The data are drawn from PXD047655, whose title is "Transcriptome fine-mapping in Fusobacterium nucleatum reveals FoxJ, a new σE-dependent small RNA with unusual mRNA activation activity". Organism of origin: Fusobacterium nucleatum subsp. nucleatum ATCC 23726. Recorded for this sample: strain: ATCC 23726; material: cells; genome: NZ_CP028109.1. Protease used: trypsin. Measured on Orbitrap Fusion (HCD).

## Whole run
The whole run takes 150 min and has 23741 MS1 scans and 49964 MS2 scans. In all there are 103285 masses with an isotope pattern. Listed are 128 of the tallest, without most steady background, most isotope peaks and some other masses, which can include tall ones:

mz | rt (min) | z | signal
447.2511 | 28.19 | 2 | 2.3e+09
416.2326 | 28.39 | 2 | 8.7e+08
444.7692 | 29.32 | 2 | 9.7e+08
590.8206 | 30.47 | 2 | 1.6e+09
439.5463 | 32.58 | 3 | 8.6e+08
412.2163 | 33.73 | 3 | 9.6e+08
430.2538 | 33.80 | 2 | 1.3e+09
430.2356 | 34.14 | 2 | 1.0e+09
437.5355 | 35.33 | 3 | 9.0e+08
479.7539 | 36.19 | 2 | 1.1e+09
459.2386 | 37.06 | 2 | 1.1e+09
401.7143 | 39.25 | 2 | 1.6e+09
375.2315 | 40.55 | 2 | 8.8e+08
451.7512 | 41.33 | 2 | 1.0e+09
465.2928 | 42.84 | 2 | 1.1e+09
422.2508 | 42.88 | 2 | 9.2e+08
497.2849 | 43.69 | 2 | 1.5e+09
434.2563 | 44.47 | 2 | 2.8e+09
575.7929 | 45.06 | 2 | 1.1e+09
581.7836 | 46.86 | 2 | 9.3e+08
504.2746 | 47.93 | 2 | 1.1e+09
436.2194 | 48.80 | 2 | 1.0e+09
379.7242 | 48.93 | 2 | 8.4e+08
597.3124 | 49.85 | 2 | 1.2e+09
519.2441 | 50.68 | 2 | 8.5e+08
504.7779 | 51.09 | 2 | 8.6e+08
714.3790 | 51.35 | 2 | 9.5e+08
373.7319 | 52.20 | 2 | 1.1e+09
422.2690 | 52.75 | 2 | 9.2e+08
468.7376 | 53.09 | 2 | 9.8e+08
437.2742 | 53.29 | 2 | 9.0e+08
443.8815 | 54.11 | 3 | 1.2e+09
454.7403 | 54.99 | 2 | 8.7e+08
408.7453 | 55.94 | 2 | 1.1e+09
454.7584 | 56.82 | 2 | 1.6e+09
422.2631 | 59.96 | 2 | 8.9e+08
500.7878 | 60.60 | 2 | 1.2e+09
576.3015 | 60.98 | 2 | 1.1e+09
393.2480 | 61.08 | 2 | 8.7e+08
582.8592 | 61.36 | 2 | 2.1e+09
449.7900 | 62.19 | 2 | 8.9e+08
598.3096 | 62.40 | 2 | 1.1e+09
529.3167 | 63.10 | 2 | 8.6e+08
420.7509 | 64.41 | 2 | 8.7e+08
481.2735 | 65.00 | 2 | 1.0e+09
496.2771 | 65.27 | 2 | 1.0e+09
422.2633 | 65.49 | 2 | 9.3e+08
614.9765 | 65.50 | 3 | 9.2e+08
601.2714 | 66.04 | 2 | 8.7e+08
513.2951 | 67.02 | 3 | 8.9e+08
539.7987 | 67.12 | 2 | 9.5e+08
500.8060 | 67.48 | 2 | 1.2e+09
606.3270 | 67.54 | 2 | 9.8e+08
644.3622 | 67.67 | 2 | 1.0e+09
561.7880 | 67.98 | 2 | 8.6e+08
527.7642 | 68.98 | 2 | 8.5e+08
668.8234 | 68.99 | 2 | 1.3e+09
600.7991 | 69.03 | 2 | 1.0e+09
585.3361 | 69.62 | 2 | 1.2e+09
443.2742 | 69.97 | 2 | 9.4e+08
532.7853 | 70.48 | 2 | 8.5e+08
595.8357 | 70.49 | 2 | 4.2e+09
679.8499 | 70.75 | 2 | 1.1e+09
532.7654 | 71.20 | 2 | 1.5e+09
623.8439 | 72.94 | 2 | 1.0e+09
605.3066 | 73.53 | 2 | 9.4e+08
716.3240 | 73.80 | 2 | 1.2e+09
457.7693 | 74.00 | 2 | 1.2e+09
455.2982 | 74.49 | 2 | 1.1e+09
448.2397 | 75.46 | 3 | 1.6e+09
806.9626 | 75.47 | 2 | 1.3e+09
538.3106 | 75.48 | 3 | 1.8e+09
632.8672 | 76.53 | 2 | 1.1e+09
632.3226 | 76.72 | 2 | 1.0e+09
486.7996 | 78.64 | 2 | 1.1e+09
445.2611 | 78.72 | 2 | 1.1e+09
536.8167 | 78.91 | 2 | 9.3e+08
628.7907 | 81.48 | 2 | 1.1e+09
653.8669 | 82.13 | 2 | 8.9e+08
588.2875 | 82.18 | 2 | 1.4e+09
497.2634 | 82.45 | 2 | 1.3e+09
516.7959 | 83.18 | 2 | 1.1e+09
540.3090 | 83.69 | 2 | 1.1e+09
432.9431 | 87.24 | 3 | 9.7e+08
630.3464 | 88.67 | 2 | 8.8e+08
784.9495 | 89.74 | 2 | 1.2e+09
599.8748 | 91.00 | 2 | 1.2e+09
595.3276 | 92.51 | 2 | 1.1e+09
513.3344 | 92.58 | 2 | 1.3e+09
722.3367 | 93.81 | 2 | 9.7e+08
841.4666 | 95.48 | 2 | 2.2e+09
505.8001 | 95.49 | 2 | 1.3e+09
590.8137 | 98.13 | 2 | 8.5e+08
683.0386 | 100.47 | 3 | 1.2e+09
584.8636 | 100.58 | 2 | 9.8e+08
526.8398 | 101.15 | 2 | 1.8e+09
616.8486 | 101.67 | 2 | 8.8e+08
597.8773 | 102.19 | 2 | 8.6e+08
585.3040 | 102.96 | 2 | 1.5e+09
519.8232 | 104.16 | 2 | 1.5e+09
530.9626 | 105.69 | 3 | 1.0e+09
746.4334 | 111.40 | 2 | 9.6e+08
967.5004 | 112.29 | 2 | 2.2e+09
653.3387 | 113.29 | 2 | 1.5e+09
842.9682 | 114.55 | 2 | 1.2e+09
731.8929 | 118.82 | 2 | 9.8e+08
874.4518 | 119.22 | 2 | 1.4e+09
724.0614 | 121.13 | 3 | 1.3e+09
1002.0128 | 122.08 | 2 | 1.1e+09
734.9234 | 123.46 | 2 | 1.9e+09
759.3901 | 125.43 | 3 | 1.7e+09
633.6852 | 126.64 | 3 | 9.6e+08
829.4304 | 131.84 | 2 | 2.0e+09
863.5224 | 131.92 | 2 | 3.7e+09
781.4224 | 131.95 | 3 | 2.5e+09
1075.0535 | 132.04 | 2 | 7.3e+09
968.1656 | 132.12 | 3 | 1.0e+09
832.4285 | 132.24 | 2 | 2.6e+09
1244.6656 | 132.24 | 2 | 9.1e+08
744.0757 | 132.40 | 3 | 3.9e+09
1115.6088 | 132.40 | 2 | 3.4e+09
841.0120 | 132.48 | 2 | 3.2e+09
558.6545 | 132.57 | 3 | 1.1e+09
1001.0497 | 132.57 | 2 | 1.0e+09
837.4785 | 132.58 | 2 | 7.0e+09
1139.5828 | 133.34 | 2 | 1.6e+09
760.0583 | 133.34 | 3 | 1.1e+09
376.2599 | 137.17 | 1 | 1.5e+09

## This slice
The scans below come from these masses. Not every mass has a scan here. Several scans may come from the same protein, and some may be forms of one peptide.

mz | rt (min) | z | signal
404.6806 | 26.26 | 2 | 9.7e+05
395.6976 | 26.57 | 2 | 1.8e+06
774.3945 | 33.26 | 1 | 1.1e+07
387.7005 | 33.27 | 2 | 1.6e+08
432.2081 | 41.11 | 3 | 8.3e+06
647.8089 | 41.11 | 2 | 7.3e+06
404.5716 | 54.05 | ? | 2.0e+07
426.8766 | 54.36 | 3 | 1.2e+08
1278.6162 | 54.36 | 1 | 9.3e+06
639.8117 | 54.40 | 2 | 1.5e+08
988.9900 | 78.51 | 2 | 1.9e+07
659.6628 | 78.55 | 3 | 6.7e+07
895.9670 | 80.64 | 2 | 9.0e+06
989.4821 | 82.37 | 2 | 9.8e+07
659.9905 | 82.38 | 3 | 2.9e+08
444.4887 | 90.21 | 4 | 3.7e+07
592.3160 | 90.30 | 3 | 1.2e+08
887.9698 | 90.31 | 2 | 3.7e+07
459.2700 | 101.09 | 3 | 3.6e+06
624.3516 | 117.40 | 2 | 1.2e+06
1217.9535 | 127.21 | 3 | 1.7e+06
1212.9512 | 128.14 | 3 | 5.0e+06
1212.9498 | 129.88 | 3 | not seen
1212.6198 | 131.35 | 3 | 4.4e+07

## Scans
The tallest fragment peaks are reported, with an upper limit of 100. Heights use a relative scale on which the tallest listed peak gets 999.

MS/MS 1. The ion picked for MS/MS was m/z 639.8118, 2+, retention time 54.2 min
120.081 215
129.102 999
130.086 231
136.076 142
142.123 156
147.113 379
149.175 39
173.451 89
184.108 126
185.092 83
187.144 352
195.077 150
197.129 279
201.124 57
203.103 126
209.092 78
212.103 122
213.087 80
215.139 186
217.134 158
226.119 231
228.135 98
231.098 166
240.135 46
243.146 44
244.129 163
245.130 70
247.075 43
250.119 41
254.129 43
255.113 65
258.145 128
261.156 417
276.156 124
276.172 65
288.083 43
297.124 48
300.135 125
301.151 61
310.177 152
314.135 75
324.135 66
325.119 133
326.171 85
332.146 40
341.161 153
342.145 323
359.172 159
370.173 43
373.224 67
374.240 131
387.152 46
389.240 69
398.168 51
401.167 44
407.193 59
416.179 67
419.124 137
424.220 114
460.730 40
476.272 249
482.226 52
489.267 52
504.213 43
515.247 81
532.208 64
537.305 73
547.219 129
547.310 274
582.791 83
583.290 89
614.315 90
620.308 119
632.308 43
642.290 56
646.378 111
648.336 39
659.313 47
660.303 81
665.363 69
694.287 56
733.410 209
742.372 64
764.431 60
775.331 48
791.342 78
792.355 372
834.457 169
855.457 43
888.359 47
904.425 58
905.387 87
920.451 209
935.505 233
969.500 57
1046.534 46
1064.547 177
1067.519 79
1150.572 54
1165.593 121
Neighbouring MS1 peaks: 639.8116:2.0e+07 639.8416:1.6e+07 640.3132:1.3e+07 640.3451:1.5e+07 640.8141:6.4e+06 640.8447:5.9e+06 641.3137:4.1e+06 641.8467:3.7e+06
Candidate: NPFKGDMDINK (0.99)
Source protein: Beta-eliminating lyase (tnaA, D5RF17)
Peaks accounted for: 129.102 is y1-H2O+, 261.156 is y2+, 147.113 is y1+, 792.355 is y7+, 342.145 is b3-NH3+, 130.086 is y1-NH3+, 120.081 is Imm-F, 920.451 is y8+, 244.129 is y2-NH3+, 359.172 is b3+, 341.161 is b3-H2O+, 195.077 is b2-NH3+, 419.124 is internal-GDMD, 374.240 is y3+, 184.108 is a2+, 212.103 is b2+, 620.308 is y5+, 583.290 is y10++ 13C, 905.387 is b8+, 582.791 is y10++, 1067.519 is y9+, 373.224 is internal-PFK, 301.151 is internal-KGD, 642.290 is b6-NH3+, 489.267 is y4+, 775.331 is y7-NH3+, 659.313 is b6+, 888.359 is b8-NH3+, 243.146 is y2-H2O+, 460.730 is y8++
Apparently also in the isolation window: ITETTSVASIEK/2 at m/z 639.84, with 215.139 is b2+, 276.156 is y2+, 389.240 is y3+, 476.272 is y4+, 547.310 is y5+, 646.378 is y6+, 733.410 is y7+, 834.457 is y8+, 935.505 is y9+, 1064.547 is y10+, 1165.593 is y11+

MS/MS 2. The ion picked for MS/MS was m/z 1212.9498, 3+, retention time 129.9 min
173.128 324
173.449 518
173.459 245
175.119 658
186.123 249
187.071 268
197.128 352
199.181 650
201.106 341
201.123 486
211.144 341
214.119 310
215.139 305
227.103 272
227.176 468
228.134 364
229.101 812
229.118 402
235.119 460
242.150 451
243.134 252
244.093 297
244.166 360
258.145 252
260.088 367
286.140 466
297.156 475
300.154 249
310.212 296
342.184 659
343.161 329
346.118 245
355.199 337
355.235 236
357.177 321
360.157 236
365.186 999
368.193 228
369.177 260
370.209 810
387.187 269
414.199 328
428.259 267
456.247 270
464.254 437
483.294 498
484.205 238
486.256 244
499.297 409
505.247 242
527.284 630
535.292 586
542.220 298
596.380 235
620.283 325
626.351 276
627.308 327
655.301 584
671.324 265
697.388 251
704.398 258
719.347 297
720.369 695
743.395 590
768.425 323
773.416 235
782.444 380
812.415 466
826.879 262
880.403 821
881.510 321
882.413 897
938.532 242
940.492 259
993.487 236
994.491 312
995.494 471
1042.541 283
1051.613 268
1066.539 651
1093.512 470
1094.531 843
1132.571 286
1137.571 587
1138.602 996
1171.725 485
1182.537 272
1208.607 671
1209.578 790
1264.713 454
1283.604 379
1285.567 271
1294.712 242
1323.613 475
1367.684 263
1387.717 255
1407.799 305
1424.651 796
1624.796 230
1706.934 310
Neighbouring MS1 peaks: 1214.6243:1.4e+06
Candidate: LQQLIDAVGIENIPMIYTTVTNN[+0.9840]TIC[+57.0215]GQAVSMK (0.90) / LQQLIDAVGIENIPMIYTTVTN[+0.9840]NTIC[+57.0215]GQAVSMK (0.10)
The peaks do not settle the modification site.
Source protein: Beta-eliminating lyase (tnaA, D5RF17)
Peaks accounted for (best match): 365.186 is y3+, 1094.531 is y10+, 880.403 is y8+, 370.209 is b3+, 1424.651 is y13+, 720.369 is y7+, 342.184 is internal-IPM, 535.292 is y5+, 483.294 is b4+, 1323.613 is y12+, 286.140 is internal-DAV, 242.150 is b2+, 464.254 is y4+, 782.444 is b7+, 228.134 is internal-AVG, 343.161 is internal-DAVG, 414.199 is internal-GIEN, 357.177 is internal-IEN, 881.510 is b8+, 1407.799 is b13+, 1132.571 is y31+++, 1051.613 is b10+, 258.145 is internal-AVS, 300.154 is internal-IDA, 346.118 is internal-C[+57.0215]GQ, 505.247 is internal-PMIY, 938.532 is b9+, 1294.712 is b12+, 355.235 is internal-QLI, 993.487 is y9+, 596.380 is b5+

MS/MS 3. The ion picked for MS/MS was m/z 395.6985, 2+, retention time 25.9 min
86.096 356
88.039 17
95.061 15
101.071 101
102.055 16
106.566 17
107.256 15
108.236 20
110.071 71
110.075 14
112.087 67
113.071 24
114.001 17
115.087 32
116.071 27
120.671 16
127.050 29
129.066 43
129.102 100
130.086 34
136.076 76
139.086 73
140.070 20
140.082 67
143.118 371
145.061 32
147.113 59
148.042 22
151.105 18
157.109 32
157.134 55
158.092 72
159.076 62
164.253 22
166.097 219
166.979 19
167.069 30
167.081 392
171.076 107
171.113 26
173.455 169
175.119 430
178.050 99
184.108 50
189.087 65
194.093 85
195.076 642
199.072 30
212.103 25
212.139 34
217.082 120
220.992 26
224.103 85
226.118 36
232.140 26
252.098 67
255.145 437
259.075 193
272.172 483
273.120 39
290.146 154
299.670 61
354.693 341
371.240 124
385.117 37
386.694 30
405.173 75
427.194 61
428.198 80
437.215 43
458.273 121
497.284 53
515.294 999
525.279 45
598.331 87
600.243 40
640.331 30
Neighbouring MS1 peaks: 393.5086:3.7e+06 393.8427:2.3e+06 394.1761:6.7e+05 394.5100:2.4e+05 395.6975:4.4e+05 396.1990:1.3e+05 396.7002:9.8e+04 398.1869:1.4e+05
Candidate: QM[+15.9949]GSVPR (0.99)
Source protein: Beta-eliminating lyase (tnaA, D5RF17)
Peaks accounted for: 515.294 is y5+, 272.172 is y2+, 255.145 is y2-NH3+, 175.119 is y1+, 259.075 is b2-NH3+, 371.240 is y3+, 458.273 is y4+, 101.071 is a1+, 598.331 is y6-CH4SO+, 158.092 is y1-NH3+, 112.087 is Imm-R-NH3, 497.284 is y5-H2O+, 157.109 is y1-H2O+, 386.694 is parent-H2O++, 212.103 is b2-CH4SO+

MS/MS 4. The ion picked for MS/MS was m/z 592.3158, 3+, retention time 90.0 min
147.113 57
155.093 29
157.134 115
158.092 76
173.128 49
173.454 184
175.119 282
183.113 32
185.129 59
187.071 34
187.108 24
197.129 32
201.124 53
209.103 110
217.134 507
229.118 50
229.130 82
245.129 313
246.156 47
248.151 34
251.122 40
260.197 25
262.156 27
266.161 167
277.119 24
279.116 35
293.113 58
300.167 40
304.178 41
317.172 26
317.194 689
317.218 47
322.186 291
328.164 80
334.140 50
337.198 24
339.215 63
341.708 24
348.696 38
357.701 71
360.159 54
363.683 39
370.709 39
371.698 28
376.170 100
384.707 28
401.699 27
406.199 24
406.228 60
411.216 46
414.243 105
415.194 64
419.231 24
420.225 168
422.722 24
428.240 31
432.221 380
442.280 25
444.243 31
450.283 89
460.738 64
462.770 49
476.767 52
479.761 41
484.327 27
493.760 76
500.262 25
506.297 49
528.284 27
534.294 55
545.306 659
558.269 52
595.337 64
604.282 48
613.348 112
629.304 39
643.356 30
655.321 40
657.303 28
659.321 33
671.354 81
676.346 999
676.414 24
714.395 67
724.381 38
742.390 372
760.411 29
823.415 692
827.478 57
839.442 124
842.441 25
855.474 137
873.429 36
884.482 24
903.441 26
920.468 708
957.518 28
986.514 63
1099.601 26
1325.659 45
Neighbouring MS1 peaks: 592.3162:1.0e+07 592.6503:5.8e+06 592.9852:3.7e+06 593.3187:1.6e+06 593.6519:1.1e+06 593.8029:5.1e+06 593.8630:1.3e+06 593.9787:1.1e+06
Candidate: IAHKYEIPFMLDAAR (0.99)
Source protein: Beta-eliminating lyase (tnaA, D5RF17)
Peaks accounted for: 676.346 is y6+, 920.468 is y8+, 823.415 is y7+, 317.194 is y3+, 545.306 is y5+, 217.134 is b4-NH3++, 432.221 is y4+, 742.390 is b6+, 245.129 is internal-PF, 322.186 is b3+, 175.119 is y1+, 266.161 is internal-HK, 855.474 is b7+, 157.134 is a2+, 613.348 is b5+, 209.103 is internal-AH, 376.170 is internal-PFM, 450.283 is b4+, 229.130 is y2-NH3+, 158.092 is y1-NH3+, 714.395 is a6+, 415.194 is y4-NH3+, 460.738 is y8++, 595.337 is b5-H2O+, 185.129 is b2+, 293.113 is internal-YE, 827.478 is a7+, 534.294 is internal-KYEI, 360.159 is internal-MLD, 201.124 is internal-LD-CO, 476.767 is b8++, 558.269 is internal-HKYE, 229.118 is internal-LD, 604.282 is internal-PFMLD, 246.156 is y2+, 1325.659 is y11+, 304.178 is b3-H2O+, 251.122 is internal-FM-CO, 300.167 is y3-NH3+, 724.381 is b6-H2O+, 279.116 is internal-FM, 187.071 is internal-DA, 659.321 is y6-NH3+, 428.240 is b7++, 371.698 is b6++, 528.284 is y5-NH3+, 903.441 is y8-NH3+, 1099.601 is b9+, 500.262 is internal-AHKY, 337.198 is internal-AHK, 406.199 is internal-YEI

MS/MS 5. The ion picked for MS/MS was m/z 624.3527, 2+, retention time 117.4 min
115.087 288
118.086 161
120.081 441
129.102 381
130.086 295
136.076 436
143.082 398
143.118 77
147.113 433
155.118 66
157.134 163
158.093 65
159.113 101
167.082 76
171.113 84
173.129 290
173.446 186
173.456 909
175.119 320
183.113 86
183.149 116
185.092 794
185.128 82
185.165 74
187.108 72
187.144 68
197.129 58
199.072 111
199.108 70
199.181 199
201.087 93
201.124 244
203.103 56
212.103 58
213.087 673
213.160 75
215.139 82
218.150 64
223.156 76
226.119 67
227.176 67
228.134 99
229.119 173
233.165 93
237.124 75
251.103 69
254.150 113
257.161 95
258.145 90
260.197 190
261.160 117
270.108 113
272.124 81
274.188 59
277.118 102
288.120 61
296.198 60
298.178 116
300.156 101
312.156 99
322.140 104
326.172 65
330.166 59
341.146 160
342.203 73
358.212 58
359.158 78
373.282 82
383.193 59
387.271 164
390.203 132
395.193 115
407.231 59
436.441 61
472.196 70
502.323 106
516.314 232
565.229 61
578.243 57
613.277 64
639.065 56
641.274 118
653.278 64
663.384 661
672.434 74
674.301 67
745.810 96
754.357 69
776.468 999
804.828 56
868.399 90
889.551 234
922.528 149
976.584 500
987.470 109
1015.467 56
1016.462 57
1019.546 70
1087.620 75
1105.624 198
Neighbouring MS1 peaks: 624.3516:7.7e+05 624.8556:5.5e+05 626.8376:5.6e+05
Candidate: AAESILFEIVR (0.99)
Source protein: Beta-eliminating lyase (tnaA, D5RF17)
Peaks accounted for: 776.468 is y6+, 663.384 is y5+, 976.584 is y8+, 120.081 is Imm-F, 143.082 is b2+, 175.119 is y1+, 115.087 is a2+, 889.551 is y7+, 516.314 is y4+, 1105.624 is y9+, 387.271 is y3+, 341.146 is b4-H2O+, 390.203 is internal-LFE, 270.108 is internal-AES-H2O, 312.156 is internal-ESI-H2O, 257.161 is y2-NH3+, 272.124 is b3+, 359.158 is b4+, 1087.620 is y9-H2O+, 342.203 is internal-EIV, 158.093 is y1-NH3+, 288.120 is internal-AES, 274.188 is y2+, 330.166 is internal-ESI

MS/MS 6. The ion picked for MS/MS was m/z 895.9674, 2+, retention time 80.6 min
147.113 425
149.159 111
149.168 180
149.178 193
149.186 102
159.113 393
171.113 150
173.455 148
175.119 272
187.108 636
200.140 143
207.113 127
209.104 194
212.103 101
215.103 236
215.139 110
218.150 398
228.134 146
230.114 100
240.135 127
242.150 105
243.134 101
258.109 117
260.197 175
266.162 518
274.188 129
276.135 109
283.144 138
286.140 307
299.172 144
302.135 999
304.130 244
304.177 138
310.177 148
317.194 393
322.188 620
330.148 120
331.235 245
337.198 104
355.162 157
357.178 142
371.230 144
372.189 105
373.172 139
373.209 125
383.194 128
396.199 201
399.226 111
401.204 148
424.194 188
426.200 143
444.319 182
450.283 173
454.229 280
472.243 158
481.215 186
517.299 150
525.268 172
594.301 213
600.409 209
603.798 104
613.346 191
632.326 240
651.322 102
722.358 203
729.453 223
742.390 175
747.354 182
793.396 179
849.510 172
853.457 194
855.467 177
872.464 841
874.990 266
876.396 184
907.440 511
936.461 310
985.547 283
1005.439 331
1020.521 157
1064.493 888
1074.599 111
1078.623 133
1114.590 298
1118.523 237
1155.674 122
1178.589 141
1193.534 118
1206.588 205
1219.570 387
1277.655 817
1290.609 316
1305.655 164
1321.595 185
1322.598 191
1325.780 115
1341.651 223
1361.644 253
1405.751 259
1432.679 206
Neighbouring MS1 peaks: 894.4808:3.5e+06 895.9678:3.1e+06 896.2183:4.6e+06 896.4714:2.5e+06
Relative to scan 4, this peptide measures about 15.99 Da heavier. The peaks in common include scan 4's b3+, b4+, b5+, b6+, b7+, y1+ and y3+. Moved by the same mass: scan 4's y8+ to 936.461, y11+ to 1341.651.
Candidate: IAHKYEIPFM[+15.9949]LDAAR (0.90)
Source protein: Beta-eliminating lyase (tnaA, D5RF17)
Peaks accounted for: 872.464 is y8-CH4SO+, 1277.655 is y11-CH4SO+, 322.188 is b3+, 317.194 is y3+, 936.461 is y8+, 1114.590 is y10-CH4SO+, 985.547 is y9-CH4SO+, 175.119 is y1+, 1405.751 is y12-CH4SO+, 1341.651 is y11+, 613.346 is b5+, 855.467 is b7+, 742.390 is b6+, 450.283 is b4+, 1178.589 is y10+, 304.177 is b3-H2O+

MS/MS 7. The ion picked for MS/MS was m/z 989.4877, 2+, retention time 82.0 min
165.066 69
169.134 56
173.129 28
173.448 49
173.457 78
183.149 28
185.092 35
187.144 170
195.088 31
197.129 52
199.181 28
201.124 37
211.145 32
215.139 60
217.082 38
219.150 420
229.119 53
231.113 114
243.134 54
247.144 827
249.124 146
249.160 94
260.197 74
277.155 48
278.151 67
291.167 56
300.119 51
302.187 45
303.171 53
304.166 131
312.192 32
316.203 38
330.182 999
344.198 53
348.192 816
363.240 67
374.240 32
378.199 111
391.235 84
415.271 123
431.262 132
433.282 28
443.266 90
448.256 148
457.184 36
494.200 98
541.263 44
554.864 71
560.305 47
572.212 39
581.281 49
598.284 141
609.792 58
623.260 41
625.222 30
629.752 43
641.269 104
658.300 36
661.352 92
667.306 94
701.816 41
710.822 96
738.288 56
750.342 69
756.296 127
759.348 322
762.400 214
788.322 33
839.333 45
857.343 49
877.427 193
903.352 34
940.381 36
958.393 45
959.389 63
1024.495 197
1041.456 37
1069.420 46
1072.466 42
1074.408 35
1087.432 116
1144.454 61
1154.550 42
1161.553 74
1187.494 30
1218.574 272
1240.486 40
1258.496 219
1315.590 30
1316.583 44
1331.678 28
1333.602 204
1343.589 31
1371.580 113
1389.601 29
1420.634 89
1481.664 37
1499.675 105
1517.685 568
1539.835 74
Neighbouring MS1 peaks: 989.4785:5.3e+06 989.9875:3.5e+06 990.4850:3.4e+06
Candidate: VFTIPSN[+0.9840]GHFDTTEGNIK (0.99)
Source protein: Beta-eliminating lyase (tnaA, D5RF17)
Peaks accounted for: 330.182 is b3-H2O+, 247.144 is b2+, 348.192 is b3+, 1517.685 is y14+, 219.150 is a2+, 759.348 is y14++, 1218.574 is y11+, 762.400 is y7+, 1333.602 is y12+, 1024.495 is y9+, 877.427 is y8+, 187.144 is internal-TI-CO, 249.124 is internal-FT, 431.262 is y4+, 231.113 is internal-FT-H2O, 1499.675 is y14-H2O+, 641.269 is internal-PSN[+0.9840]GHF, 494.200 is internal-PSN[+0.9840]GH, 710.822 is y13++, 667.306 is y12++, 661.352 is y6+, 443.266 is b4-H2O+, 1420.634 is y13+, 260.197 is y2+, 1161.553 is y10+, 750.342 is y14-H2O++, 215.139 is internal-TI, 609.792 is y11++, 197.129 is internal-TI-H2O, 300.119 is internal-PSN[+0.9840], 581.281 is y10++, 560.305 is y5+, 1316.583 is y12-NH3+, 701.816 is y13-H2O++, 217.082 is internal-DT, 457.184 is internal-N[+0.9840]GHF, 658.300 is y12-H2O++, 185.092 is internal-PS, 312.192 is internal-TIP, 374.240 is y3+, 211.145 is internal-IP, 195.088 is internal-GH, 1315.590 is y12-H2O+, 183.149 is internal-IP-CO

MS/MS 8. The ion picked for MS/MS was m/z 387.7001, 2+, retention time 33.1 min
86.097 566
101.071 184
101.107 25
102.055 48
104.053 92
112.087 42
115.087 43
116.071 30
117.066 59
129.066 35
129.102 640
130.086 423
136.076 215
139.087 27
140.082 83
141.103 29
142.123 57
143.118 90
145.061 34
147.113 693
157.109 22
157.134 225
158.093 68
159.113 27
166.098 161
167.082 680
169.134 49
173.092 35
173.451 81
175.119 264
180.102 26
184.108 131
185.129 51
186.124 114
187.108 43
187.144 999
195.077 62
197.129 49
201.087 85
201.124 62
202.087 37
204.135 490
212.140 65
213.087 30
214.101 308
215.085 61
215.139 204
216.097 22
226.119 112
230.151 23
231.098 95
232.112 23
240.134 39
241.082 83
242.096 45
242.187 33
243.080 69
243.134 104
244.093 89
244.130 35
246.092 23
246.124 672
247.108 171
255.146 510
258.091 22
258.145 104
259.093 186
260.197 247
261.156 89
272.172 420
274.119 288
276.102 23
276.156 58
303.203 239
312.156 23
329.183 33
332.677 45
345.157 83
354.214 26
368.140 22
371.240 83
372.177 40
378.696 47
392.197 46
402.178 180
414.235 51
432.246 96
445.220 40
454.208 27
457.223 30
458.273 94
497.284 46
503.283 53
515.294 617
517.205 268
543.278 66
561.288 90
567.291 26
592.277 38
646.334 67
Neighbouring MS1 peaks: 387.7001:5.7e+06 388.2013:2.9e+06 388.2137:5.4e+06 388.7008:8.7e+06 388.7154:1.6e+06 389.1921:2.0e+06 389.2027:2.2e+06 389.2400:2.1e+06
Compared with scan 3, the neutral mass is about 16.00 Da lighter. The peaks in common include scan 3's y1+, y2+, y3+, y4+ and y5+.
Candidate: QMGSVPR (0.99)
Source protein: Beta-eliminating lyase (tnaA, D5RF17)
Peaks accounted for: 515.294 is y5+, 255.146 is y2-NH3+, 272.172 is y2+, 175.119 is y1+, 101.071 is a1+, 458.273 is y4+, 104.053 is Imm-M, 371.240 is y3+, 243.080 is b2-NH3+, 158.093 is y1-NH3+, 646.334 is y6+, 378.696 is parent-H2O++, 497.284 is y5-H2O+, 242.096 is b2-H2O+, 112.087 is Imm-R-NH3, 354.214 is y3-NH3+, 232.112 is a2+, 157.109 is y1-H2O+

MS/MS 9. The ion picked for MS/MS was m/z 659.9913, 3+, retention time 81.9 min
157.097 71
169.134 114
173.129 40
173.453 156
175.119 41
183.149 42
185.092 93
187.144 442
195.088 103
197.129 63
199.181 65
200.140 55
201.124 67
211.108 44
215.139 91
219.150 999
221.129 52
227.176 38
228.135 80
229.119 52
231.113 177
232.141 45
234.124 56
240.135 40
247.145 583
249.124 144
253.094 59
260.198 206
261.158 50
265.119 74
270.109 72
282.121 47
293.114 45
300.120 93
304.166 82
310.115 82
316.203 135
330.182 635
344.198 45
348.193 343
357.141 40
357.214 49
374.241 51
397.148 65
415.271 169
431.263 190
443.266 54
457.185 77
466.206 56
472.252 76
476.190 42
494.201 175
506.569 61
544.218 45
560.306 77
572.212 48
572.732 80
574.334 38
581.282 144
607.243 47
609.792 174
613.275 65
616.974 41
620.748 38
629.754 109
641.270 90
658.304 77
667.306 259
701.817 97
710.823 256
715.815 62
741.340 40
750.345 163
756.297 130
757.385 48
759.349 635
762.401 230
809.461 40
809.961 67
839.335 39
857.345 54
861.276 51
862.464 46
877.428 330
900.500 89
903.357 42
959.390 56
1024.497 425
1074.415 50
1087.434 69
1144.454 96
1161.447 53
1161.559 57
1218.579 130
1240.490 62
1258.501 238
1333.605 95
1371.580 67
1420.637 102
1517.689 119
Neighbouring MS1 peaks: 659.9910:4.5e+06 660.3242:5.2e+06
Same neutral mass as scan 7, in a different charge state and at about the same time. The peaks in common include that scan's y11+, y11++, y12+, y12++, y13+, y13++, y14+ and y14++.
Candidate: VFTIPSN[+0.9840]GHFDTTEGNIK (0.99)
Source protein: Beta-eliminating lyase (tnaA, D5RF17)
Peaks accounted for: 219.150 is a2+, 330.182 is b3-H2O+, 759.349 is y14++, 247.145 is b2+, 187.144 is internal-TI-CO, 1024.497 is y9+, 348.193 is b3+, 877.428 is y8+, 667.306 is y12++, 710.823 is y13++, 762.401 is y7+, 260.198 is y2+, 431.263 is y4+, 231.113 is internal-FT-H2O, 494.201 is internal-PSN[+0.9840]GH, 609.792 is y11++, 750.345 is y14-H2O++, 249.124 is internal-FT, 581.282 is y10++, 1218.579 is y11+, 1517.689 is y14+, 195.088 is internal-GH, 1420.637 is y13+, 701.817 is y13-H2O++, 1333.605 is y12+, 185.092 is internal-PS, 300.120 is internal-PSN[+0.9840], 215.139 is internal-TI, 641.270 is internal-PSN[+0.9840]GHF, 310.115 is internal-N[+0.9840]GH, 228.135 is internal-NI, 658.304 is y12-H2O++, 457.185 is internal-N[+0.9840]GHF, 560.306 is y5+, 157.097 is internal-PS-CO, 397.148 is internal-SN[+0.9840]GH, 197.129 is internal-TI-H2O, 1161.559 is y10+, 200.140 is internal-NI-CO, 443.266 is b4-H2O+, 221.129 is internal-FT-CO, 374.241 is y3+, 357.214 is y3-NH3+, 357.141 is internal-PSN[+0.9840]G

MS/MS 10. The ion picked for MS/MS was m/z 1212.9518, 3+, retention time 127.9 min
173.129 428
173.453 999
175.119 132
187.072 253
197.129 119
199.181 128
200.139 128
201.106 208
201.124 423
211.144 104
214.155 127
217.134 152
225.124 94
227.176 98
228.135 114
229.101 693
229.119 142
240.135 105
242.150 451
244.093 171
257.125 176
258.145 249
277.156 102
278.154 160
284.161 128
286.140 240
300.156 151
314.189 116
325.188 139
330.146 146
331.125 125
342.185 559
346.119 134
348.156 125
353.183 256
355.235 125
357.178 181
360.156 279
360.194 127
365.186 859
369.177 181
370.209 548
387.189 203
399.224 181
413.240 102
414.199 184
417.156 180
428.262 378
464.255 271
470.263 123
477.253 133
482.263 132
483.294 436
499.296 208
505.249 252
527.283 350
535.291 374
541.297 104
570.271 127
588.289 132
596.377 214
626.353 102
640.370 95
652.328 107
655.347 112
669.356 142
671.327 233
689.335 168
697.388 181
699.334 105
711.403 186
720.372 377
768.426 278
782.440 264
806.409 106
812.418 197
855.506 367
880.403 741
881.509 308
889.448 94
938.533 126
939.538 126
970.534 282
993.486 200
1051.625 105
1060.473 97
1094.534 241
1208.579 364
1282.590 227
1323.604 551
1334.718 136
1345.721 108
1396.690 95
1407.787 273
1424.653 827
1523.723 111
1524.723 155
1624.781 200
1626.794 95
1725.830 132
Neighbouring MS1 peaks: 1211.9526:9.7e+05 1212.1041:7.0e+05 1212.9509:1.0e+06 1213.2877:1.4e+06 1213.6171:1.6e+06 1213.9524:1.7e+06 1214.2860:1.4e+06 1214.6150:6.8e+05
Same precursor as scan 2, but 2 min earlier. A modification may sit on another residue here, which would move the fragments between the two sites. The peaks in common include that scan's y4+, y5+, y7+, y8+, y9+, y10+, y12+ and y13+.
Candidate: LQQLIDAVGIENIPMIYTTVTN[+0.9840]NTIC[+57.0215]GQAVSMK (0.95)
Source protein: Beta-eliminating lyase (tnaA, D5RF17)
Peaks accounted for: 365.186 is y3+, 1424.653 is y13+, 880.403 is y8+, 342.185 is internal-IPM, 1323.604 is y12+, 370.209 is b3+, 242.150 is b2+, 483.294 is b4+, 720.372 is y7+, 535.291 is y5+, 1208.579 is y11+, 881.509 is b8+, 1407.787 is b13+, 464.255 is y4+, 782.440 is b7+, 353.183 is b3-NH3+, 505.249 is internal-PMIY, 258.145 is internal-AVS, 1094.534 is y10+, 286.140 is internal-DAV, 596.377 is b5+, 1624.781 is y15+, 993.486 is y9+, 711.403 is b6+, 414.199 is internal-GIEN, 399.224 is internal-IDAV, 357.178 is internal-IEN, 417.156 is internal-C[+57.0215]GQA, 257.125 is internal-GQA, 278.154 is y2+, 1524.723 is y14+ 13C, 300.156 is internal-IDA, 325.188 is internal-NIP, 346.119 is internal-C[+57.0215]GQ, 1725.830 is y16+, 214.155 is a2+, 939.538 is b9+ 13C, 938.533 is b9+, 348.156 is y3-NH3+, 355.235 is internal-QLI, 331.125 is internal-TN[+0.9840]N, 470.263 is internal-QLID, 228.135 is internal-AVG, 1523.723 is y14+, 240.135 is internal-AVS-H2O, 1051.625 is b10+, 413.240 is internal-LIDA, 225.124 is b2-NH3+

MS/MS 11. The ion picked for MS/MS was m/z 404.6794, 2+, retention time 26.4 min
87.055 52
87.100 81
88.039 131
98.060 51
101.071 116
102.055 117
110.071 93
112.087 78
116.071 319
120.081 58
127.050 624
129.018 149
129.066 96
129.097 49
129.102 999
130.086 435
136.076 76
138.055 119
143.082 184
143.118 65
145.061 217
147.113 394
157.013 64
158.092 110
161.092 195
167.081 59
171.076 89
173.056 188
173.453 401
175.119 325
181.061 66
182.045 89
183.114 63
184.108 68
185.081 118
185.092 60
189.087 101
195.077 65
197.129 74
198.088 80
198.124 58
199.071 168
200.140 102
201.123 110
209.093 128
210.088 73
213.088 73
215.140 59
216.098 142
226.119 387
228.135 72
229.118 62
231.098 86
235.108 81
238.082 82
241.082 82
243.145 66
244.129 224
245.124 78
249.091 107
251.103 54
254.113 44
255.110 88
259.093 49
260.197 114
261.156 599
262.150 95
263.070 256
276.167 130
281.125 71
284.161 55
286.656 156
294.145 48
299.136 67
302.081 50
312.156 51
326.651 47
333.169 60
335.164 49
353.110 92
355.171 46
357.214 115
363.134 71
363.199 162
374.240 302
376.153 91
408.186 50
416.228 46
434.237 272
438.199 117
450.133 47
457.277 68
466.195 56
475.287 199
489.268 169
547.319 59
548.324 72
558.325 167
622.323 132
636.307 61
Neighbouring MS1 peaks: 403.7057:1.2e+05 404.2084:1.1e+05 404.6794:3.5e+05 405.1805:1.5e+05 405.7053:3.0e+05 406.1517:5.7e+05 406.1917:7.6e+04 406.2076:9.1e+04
Compared with scan 1, the neutral mass is about 470.26 Da lighter. Recurring here: that scan's y1+, y2+, y3+ and y4+.
Candidate: GDM[+15.9949]DINK (0.99)
Source protein: Beta-eliminating lyase (tnaA, D5RF17)
Peaks accounted for: 129.102 is y1-H2O+, 261.156 is y2+, 130.086 is y1-NH3+, 147.113 is y1+, 374.240 is y3+, 244.129 is y2-NH3+, 145.061 is a2+, 173.056 is b2+, 489.268 is y4+, 88.039 is Imm-D, 357.214 is y3-NH3+, 376.153 is internal-M[+15.9949]DI, 243.145 is y2-H2O+, 636.307 is y5+, 87.055 is Imm-N, 302.081 is b3-H2O+

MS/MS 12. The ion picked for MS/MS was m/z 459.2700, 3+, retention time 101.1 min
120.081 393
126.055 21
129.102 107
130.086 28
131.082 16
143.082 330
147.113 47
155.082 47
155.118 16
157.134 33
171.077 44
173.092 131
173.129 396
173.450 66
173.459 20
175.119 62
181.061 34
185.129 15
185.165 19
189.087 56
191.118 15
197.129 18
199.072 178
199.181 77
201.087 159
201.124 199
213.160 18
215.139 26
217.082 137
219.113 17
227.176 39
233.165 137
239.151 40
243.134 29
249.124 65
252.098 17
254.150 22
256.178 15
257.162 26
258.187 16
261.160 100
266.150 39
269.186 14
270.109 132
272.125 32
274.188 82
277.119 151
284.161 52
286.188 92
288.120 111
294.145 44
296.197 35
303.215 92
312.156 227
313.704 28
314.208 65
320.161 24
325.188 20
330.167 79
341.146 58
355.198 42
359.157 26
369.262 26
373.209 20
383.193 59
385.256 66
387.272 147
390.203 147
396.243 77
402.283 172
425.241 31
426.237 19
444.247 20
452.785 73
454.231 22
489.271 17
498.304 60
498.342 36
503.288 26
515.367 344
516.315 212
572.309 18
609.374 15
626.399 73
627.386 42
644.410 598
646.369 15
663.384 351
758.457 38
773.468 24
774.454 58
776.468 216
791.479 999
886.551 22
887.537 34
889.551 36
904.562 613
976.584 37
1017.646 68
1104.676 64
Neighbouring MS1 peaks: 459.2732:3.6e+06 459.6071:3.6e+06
Relative to scan 5, this peptide measures about 128.10 Da heavier. Shared peaks include that scan's b2+, b3+ and b4+. Moved by the same mass: scan 5's y1+ to 303.215 (y2+ here), y2+ to 402.283 (y3+ here), y3+ to 515.367 (y4+ here), y4+ to 644.410 (y5+ here), y5+ to 791.479 (y6+ here).
Candidate: AAESILFEIVRK (0.99)
Source protein: Beta-eliminating lyase (tnaA, D5RF17)
Peaks accounted for: 791.479 is y6+, 904.562 is y7+, 644.410 is y5+, 173.129 is internal-SI-CO, 120.081 is Imm-F, 515.367 is y4+, 143.082 is b2+, 312.156 is internal-ESI-H2O, 201.124 is internal-SI, 199.072 is internal-ES-H2O, 402.283 is y3+, 201.087 is internal-AE, 277.119 is internal-FE, 390.203 is internal-LFE, 233.165 is internal-LF-CO, 217.082 is internal-ES, 270.109 is internal-AES-H2O, 173.092 is internal-AE-CO, 288.120 is internal-AES, 129.102 is y1-H2O+, 261.160 is internal-LF, 286.188 is y2-NH3+, 303.215 is y2+, 330.167 is internal-ESI, 396.243 is y6++, 199.181 is internal-IL-CO, 626.399 is y5-H2O+, 452.785 is y7++, 1017.646 is y8+, 385.256 is y3-NH3+, 249.124 is internal-FE-CO, 314.208 is internal-SIL, 1104.676 is y9+, 498.304 is internal-EIVR, 341.146 is b4-H2O+, 774.454 is y6-NH3+, 189.087 is internal-ES-CO, 147.113 is y1+, 627.386 is y5-NH3+, 227.176 is internal-IL, 498.342 is y4-NH3+, 296.197 is internal-SIL-H2O, 887.537 is y7-NH3+, 272.125 is b3+, 243.134 is internal-EI, 313.704 is y5-H2O++, 130.086 is y1-NH3+, 503.288 is internal-ILFE, 215.139 is internal-EI-CO, 359.157 is b4+, 369.262 is internal-IVR, 773.468 is y6-H2O+, 886.551 is y7-H2O+, 454.231 is b5-H2O+, 185.165 is internal-IV-CO, 213.160 is internal-IV, 489.271 is internal-FEIV, 258.187 is y4++, 256.178 is internal-VR

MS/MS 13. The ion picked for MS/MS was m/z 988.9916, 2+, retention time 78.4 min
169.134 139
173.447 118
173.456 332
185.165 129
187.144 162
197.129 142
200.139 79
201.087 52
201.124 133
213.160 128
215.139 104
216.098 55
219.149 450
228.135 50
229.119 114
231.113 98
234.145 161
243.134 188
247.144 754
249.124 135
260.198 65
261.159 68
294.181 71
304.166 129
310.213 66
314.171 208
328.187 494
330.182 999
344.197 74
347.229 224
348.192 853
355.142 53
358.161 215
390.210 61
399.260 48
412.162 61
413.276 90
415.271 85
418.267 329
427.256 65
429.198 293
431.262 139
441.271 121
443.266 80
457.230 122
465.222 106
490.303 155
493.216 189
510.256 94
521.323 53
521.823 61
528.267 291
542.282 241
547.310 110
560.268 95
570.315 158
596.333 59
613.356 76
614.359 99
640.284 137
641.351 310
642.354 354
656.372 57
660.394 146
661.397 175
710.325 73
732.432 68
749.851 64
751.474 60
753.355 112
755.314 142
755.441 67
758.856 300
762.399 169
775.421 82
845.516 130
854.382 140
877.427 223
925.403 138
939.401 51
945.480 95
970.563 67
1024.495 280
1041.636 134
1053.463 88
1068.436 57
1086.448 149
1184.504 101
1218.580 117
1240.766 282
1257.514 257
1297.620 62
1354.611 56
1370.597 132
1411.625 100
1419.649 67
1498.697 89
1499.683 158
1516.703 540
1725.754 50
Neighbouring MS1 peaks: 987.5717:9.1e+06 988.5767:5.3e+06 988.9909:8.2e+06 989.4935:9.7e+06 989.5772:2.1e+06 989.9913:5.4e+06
Against scan 9, the neutral mass is about 0.98 Da lighter. Recurring here: scan 9's b2+, b3+, y2+, y4+, y7+, y8+, y9+ and y11+. Shifted by that mass, divided by the ion's charge: scan 9's y13+ to 1419.649, y13++ to 710.325, y14+ to 1516.703, y14++ to 758.856.
Candidate: VFTIPSNGHFDTTEGNIK (0.99)
Source protein: Beta-eliminating lyase (tnaA, D5RF17)
Peaks accounted for: 330.182 is b3-H2O+, 348.192 is b3+, 247.144 is b2+, 1516.703 is y14+, 219.149 is a2+, 758.856 is y14++, 1024.495 is y9+, 877.427 is y8+, 493.216 is internal-PSNGH, 762.399 is y7+, 1499.683 is y14-NH3+, 431.262 is y4+, 640.284 is internal-PSNGHF, 1218.580 is y11+, 1498.697 is y14-H2O+, 443.266 is b4-H2O+, 710.325 is y13++, 1419.649 is y13+, 260.198 is y2+, 749.851 is y14-H2O++

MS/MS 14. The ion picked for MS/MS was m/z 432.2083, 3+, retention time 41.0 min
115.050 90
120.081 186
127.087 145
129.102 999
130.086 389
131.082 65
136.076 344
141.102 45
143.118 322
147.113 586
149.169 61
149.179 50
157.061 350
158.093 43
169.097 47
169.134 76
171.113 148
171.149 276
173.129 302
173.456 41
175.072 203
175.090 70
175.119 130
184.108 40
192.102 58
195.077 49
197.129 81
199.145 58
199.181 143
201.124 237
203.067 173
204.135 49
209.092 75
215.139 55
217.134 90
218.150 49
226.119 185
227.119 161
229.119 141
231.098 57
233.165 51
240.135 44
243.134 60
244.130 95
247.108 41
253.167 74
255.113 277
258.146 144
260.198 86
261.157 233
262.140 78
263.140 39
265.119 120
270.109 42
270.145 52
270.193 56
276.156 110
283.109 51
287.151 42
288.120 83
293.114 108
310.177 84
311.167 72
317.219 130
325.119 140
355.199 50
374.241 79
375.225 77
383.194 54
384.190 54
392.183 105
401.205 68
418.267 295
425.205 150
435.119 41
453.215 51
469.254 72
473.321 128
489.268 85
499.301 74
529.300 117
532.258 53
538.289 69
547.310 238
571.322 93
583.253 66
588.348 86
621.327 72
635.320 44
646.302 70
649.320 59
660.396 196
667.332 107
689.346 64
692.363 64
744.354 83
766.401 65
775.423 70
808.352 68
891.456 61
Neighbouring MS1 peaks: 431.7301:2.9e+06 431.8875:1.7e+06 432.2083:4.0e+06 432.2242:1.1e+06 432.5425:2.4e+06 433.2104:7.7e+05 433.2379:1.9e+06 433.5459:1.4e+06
Compared with scan 1, this peptide measures about 15.99 Da heavier. Shared peaks include scan 1's y1+, y2+, y3+ and y4+. Moved by the same mass: that scan's y7+ to 808.352.
Candidate: NPFKGDM[+15.9949]DINK (0.98)
Source protein: Beta-eliminating lyase (tnaA, D5RF17)
Peaks accounted for: 129.102 is y1-H2O+, 147.113 is y1+, 130.086 is y1-NH3+, 261.157 is y2+, 120.081 is Imm-F, 244.130 is y2-NH3+, 489.268 is y4+, 744.354 is y7-CH4SO+, 374.241 is y3+, 469.254 is b4-H2O+, 808.352 is y7+, 131.082 is y2++, 195.077 is b2-NH3+, 184.108 is a2+
Apparently also in the isolation window: SDIETGIK/2 at m/z 431.73, with 203.067 is b2+, 260.198 is y2+, 317.219 is y3+, 418.267 is y4+, 547.310 is y5+, 660.396 is y6+, 775.423 is y7+

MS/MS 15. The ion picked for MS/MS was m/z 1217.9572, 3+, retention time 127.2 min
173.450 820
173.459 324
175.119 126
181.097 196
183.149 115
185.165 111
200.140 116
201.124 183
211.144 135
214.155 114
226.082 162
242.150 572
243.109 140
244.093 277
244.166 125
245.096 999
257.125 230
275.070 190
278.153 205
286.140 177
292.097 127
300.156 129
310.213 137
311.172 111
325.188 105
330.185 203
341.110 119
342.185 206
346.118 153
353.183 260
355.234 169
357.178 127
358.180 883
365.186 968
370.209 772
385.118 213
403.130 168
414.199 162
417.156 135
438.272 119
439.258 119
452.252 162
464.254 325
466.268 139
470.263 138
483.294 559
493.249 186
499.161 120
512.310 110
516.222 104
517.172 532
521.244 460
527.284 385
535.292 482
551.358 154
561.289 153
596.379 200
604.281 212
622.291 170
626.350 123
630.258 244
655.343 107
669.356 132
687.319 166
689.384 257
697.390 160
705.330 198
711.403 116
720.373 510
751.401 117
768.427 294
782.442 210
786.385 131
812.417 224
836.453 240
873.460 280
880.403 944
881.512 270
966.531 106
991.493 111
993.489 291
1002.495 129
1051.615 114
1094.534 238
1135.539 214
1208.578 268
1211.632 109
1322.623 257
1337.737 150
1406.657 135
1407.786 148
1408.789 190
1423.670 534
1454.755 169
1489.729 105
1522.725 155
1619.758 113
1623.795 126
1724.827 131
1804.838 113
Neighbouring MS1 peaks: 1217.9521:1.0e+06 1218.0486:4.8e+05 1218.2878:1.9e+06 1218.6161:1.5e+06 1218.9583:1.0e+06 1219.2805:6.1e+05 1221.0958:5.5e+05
Compared with scan 10, this peptide measures about 15.02 Da heavier. Recurring here: that scan's y3+, y4+, y5+, y7+, y8+, y9+, y10+ and y11+.
Candidate: LQQLIDAVGIENIPM[+15.9949]IYTTVTNNTIC[+57.0215]GQAVSMK (0.99)
Source protein: Beta-eliminating lyase (tnaA, D5RF17)
Peaks accounted for: 365.186 is y3+, 880.403 is y8+, 358.180 is internal-IPM[+15.9949], 370.209 is b3+, 242.150 is b2+, 483.294 is b4+, 1423.670 is y13+, 720.373 is y7+, 535.292 is y5+, 521.244 is internal-PM[+15.9949]IY, 464.254 is y4+, 993.489 is y9+, 881.512 is b8+, 1208.578 is y11+, 353.183 is b3-NH3+, 1322.623 is y12+, 1094.534 is y10+, 257.125 is internal-GQA, 782.442 is b7+, 278.153 is y2+, 596.379 is b5+, 1408.789 is b13+ 13C, 286.140 is internal-DAV, 622.291 is internal-PM[+15.9949]IYT, 355.234 is internal-QLI, 414.199 is internal-GIEN, 1522.725 is y14+, 346.118 is internal-C[+57.0215]GQ, 1407.786 is b13+, 466.268 is b4-NH3+, 470.263 is internal-QLID, 417.156 is internal-C[+57.0215]GQA, 1724.827 is y16+, 300.156 is internal-IDA, 357.178 is internal-IEN, 1623.795 is y15+, 711.403 is b6+, 1051.615 is b10+, 214.155 is a2+, 325.188 is internal-NIP

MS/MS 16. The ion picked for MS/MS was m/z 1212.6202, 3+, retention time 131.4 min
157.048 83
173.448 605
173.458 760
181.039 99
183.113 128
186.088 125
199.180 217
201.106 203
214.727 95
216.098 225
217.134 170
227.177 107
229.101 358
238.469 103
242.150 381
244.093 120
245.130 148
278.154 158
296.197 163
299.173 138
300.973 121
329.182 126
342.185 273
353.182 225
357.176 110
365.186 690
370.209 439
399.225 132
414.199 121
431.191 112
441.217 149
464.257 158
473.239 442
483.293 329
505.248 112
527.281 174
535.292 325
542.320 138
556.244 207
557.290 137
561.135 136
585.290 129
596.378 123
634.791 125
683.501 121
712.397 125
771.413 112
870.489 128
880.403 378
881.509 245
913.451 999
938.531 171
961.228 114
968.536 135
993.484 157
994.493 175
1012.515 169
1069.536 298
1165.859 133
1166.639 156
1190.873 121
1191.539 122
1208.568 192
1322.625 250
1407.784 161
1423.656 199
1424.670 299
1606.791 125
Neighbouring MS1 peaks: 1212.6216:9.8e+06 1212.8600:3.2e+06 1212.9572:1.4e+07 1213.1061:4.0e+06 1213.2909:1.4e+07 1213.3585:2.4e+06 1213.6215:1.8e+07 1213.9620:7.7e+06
Candidate: LQQLIDAVGVENIPMIYTTITNNTIC[+57.0215]GQAVSMK (0.80) / LQQLIDAVGIENIPMIYTTVTNNTIC[+57.0215]GQAVSMK (0.05)
Another sequence also explains some of the peaks.
Peaks accounted for (best match): 365.186 is y3+, 370.209 is b3+, 242.150 is b2+, 880.403 is y8+, 483.293 is b4+, 535.292 is y5+, 1424.670 is y13+ 13C, 342.185 is internal-IPM, 1322.625 is y12+, 881.509 is b8+, 353.182 is b3-NH3+, 1423.656 is y13+, 1208.568 is y11+, 994.493 is y9+ 13C, 938.531 is b9+, 278.154 is y2+, 464.257 is y4+, 993.484 is y9+, 1166.639 is b11+, 299.173 is internal-QAV, 399.225 is internal-IDAV, 329.182 is internal-ITN, 596.378 is b5+, 505.248 is internal-PMIY, 431.191 is internal-TNNT, 357.176 is internal-ENI

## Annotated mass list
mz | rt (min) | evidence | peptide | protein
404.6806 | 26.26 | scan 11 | GDM[+15.9949]DINK | tnaA
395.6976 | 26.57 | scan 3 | QM[+15.9949]GSVPR | tnaA
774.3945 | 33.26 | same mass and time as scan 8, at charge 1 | QMGSVPR | tnaA
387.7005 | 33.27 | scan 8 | QMGSVPR | tnaA
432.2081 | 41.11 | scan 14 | NPFKGDM[+15.9949]DINK | tnaA
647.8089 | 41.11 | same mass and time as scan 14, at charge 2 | NPFKGDM[+15.9949]DINK | tnaA
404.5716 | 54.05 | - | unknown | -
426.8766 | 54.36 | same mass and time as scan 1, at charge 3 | NPFKGDMDINK | tnaA
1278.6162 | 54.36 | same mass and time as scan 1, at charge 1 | NPFKGDMDINK | tnaA
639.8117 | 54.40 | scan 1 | NPFKGDMDINK | tnaA
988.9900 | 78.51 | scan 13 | VFTIPSNGHFDTTEGNIK | tnaA
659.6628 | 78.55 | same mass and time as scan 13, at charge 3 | VFTIPSNGHFDTTEGNIK | tnaA
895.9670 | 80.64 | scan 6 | IAHKYEIPFM[+15.9949]LDAAR | tnaA
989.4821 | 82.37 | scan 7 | VFTIPSN[+0.9840]GHFDTTEGNIK | tnaA
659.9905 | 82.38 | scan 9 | VFTIPSN[+0.9840]GHFDTTEGNIK | tnaA
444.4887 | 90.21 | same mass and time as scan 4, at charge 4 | IAHKYEIPFMLDAAR | tnaA
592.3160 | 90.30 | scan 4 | IAHKYEIPFMLDAAR | tnaA
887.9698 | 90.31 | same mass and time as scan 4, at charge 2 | IAHKYEIPFMLDAAR | tnaA
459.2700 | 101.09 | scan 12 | AAESILFEIVRK | tnaA
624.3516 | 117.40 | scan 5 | AAESILFEIVR | tnaA
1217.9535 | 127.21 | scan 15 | LQQLIDAVGIENIPM[+15.9949]IYTTVTNNTIC[+57.0215]GQAVSMK | tnaA
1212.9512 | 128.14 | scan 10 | LQQLIDAVGIENIPMIYTTVTN[+0.9840]NTIC[+57.0215]GQAVSMK | tnaA
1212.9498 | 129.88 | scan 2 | LQQLIDAVGIENIPMIYTTVTNN[+0.9840]TIC[+57.0215]GQAVSMK (site uncertain) | tnaA
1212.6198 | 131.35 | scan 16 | LQQLIDAVGVENIPMIYTTITNNTIC[+57.0215]GQAVSMK (uncertain) | -

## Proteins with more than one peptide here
- Scans 1, 2, 3, 4, 5, 6, 7, 8, 9, 10, 11, 12, 13, 14 and 15: 8 peptides of Beta-eliminating lyase (tnaA, D5RF17). These scans cover residues 150-161, 171-195, 215-258 and 266-280 of its 545 residues.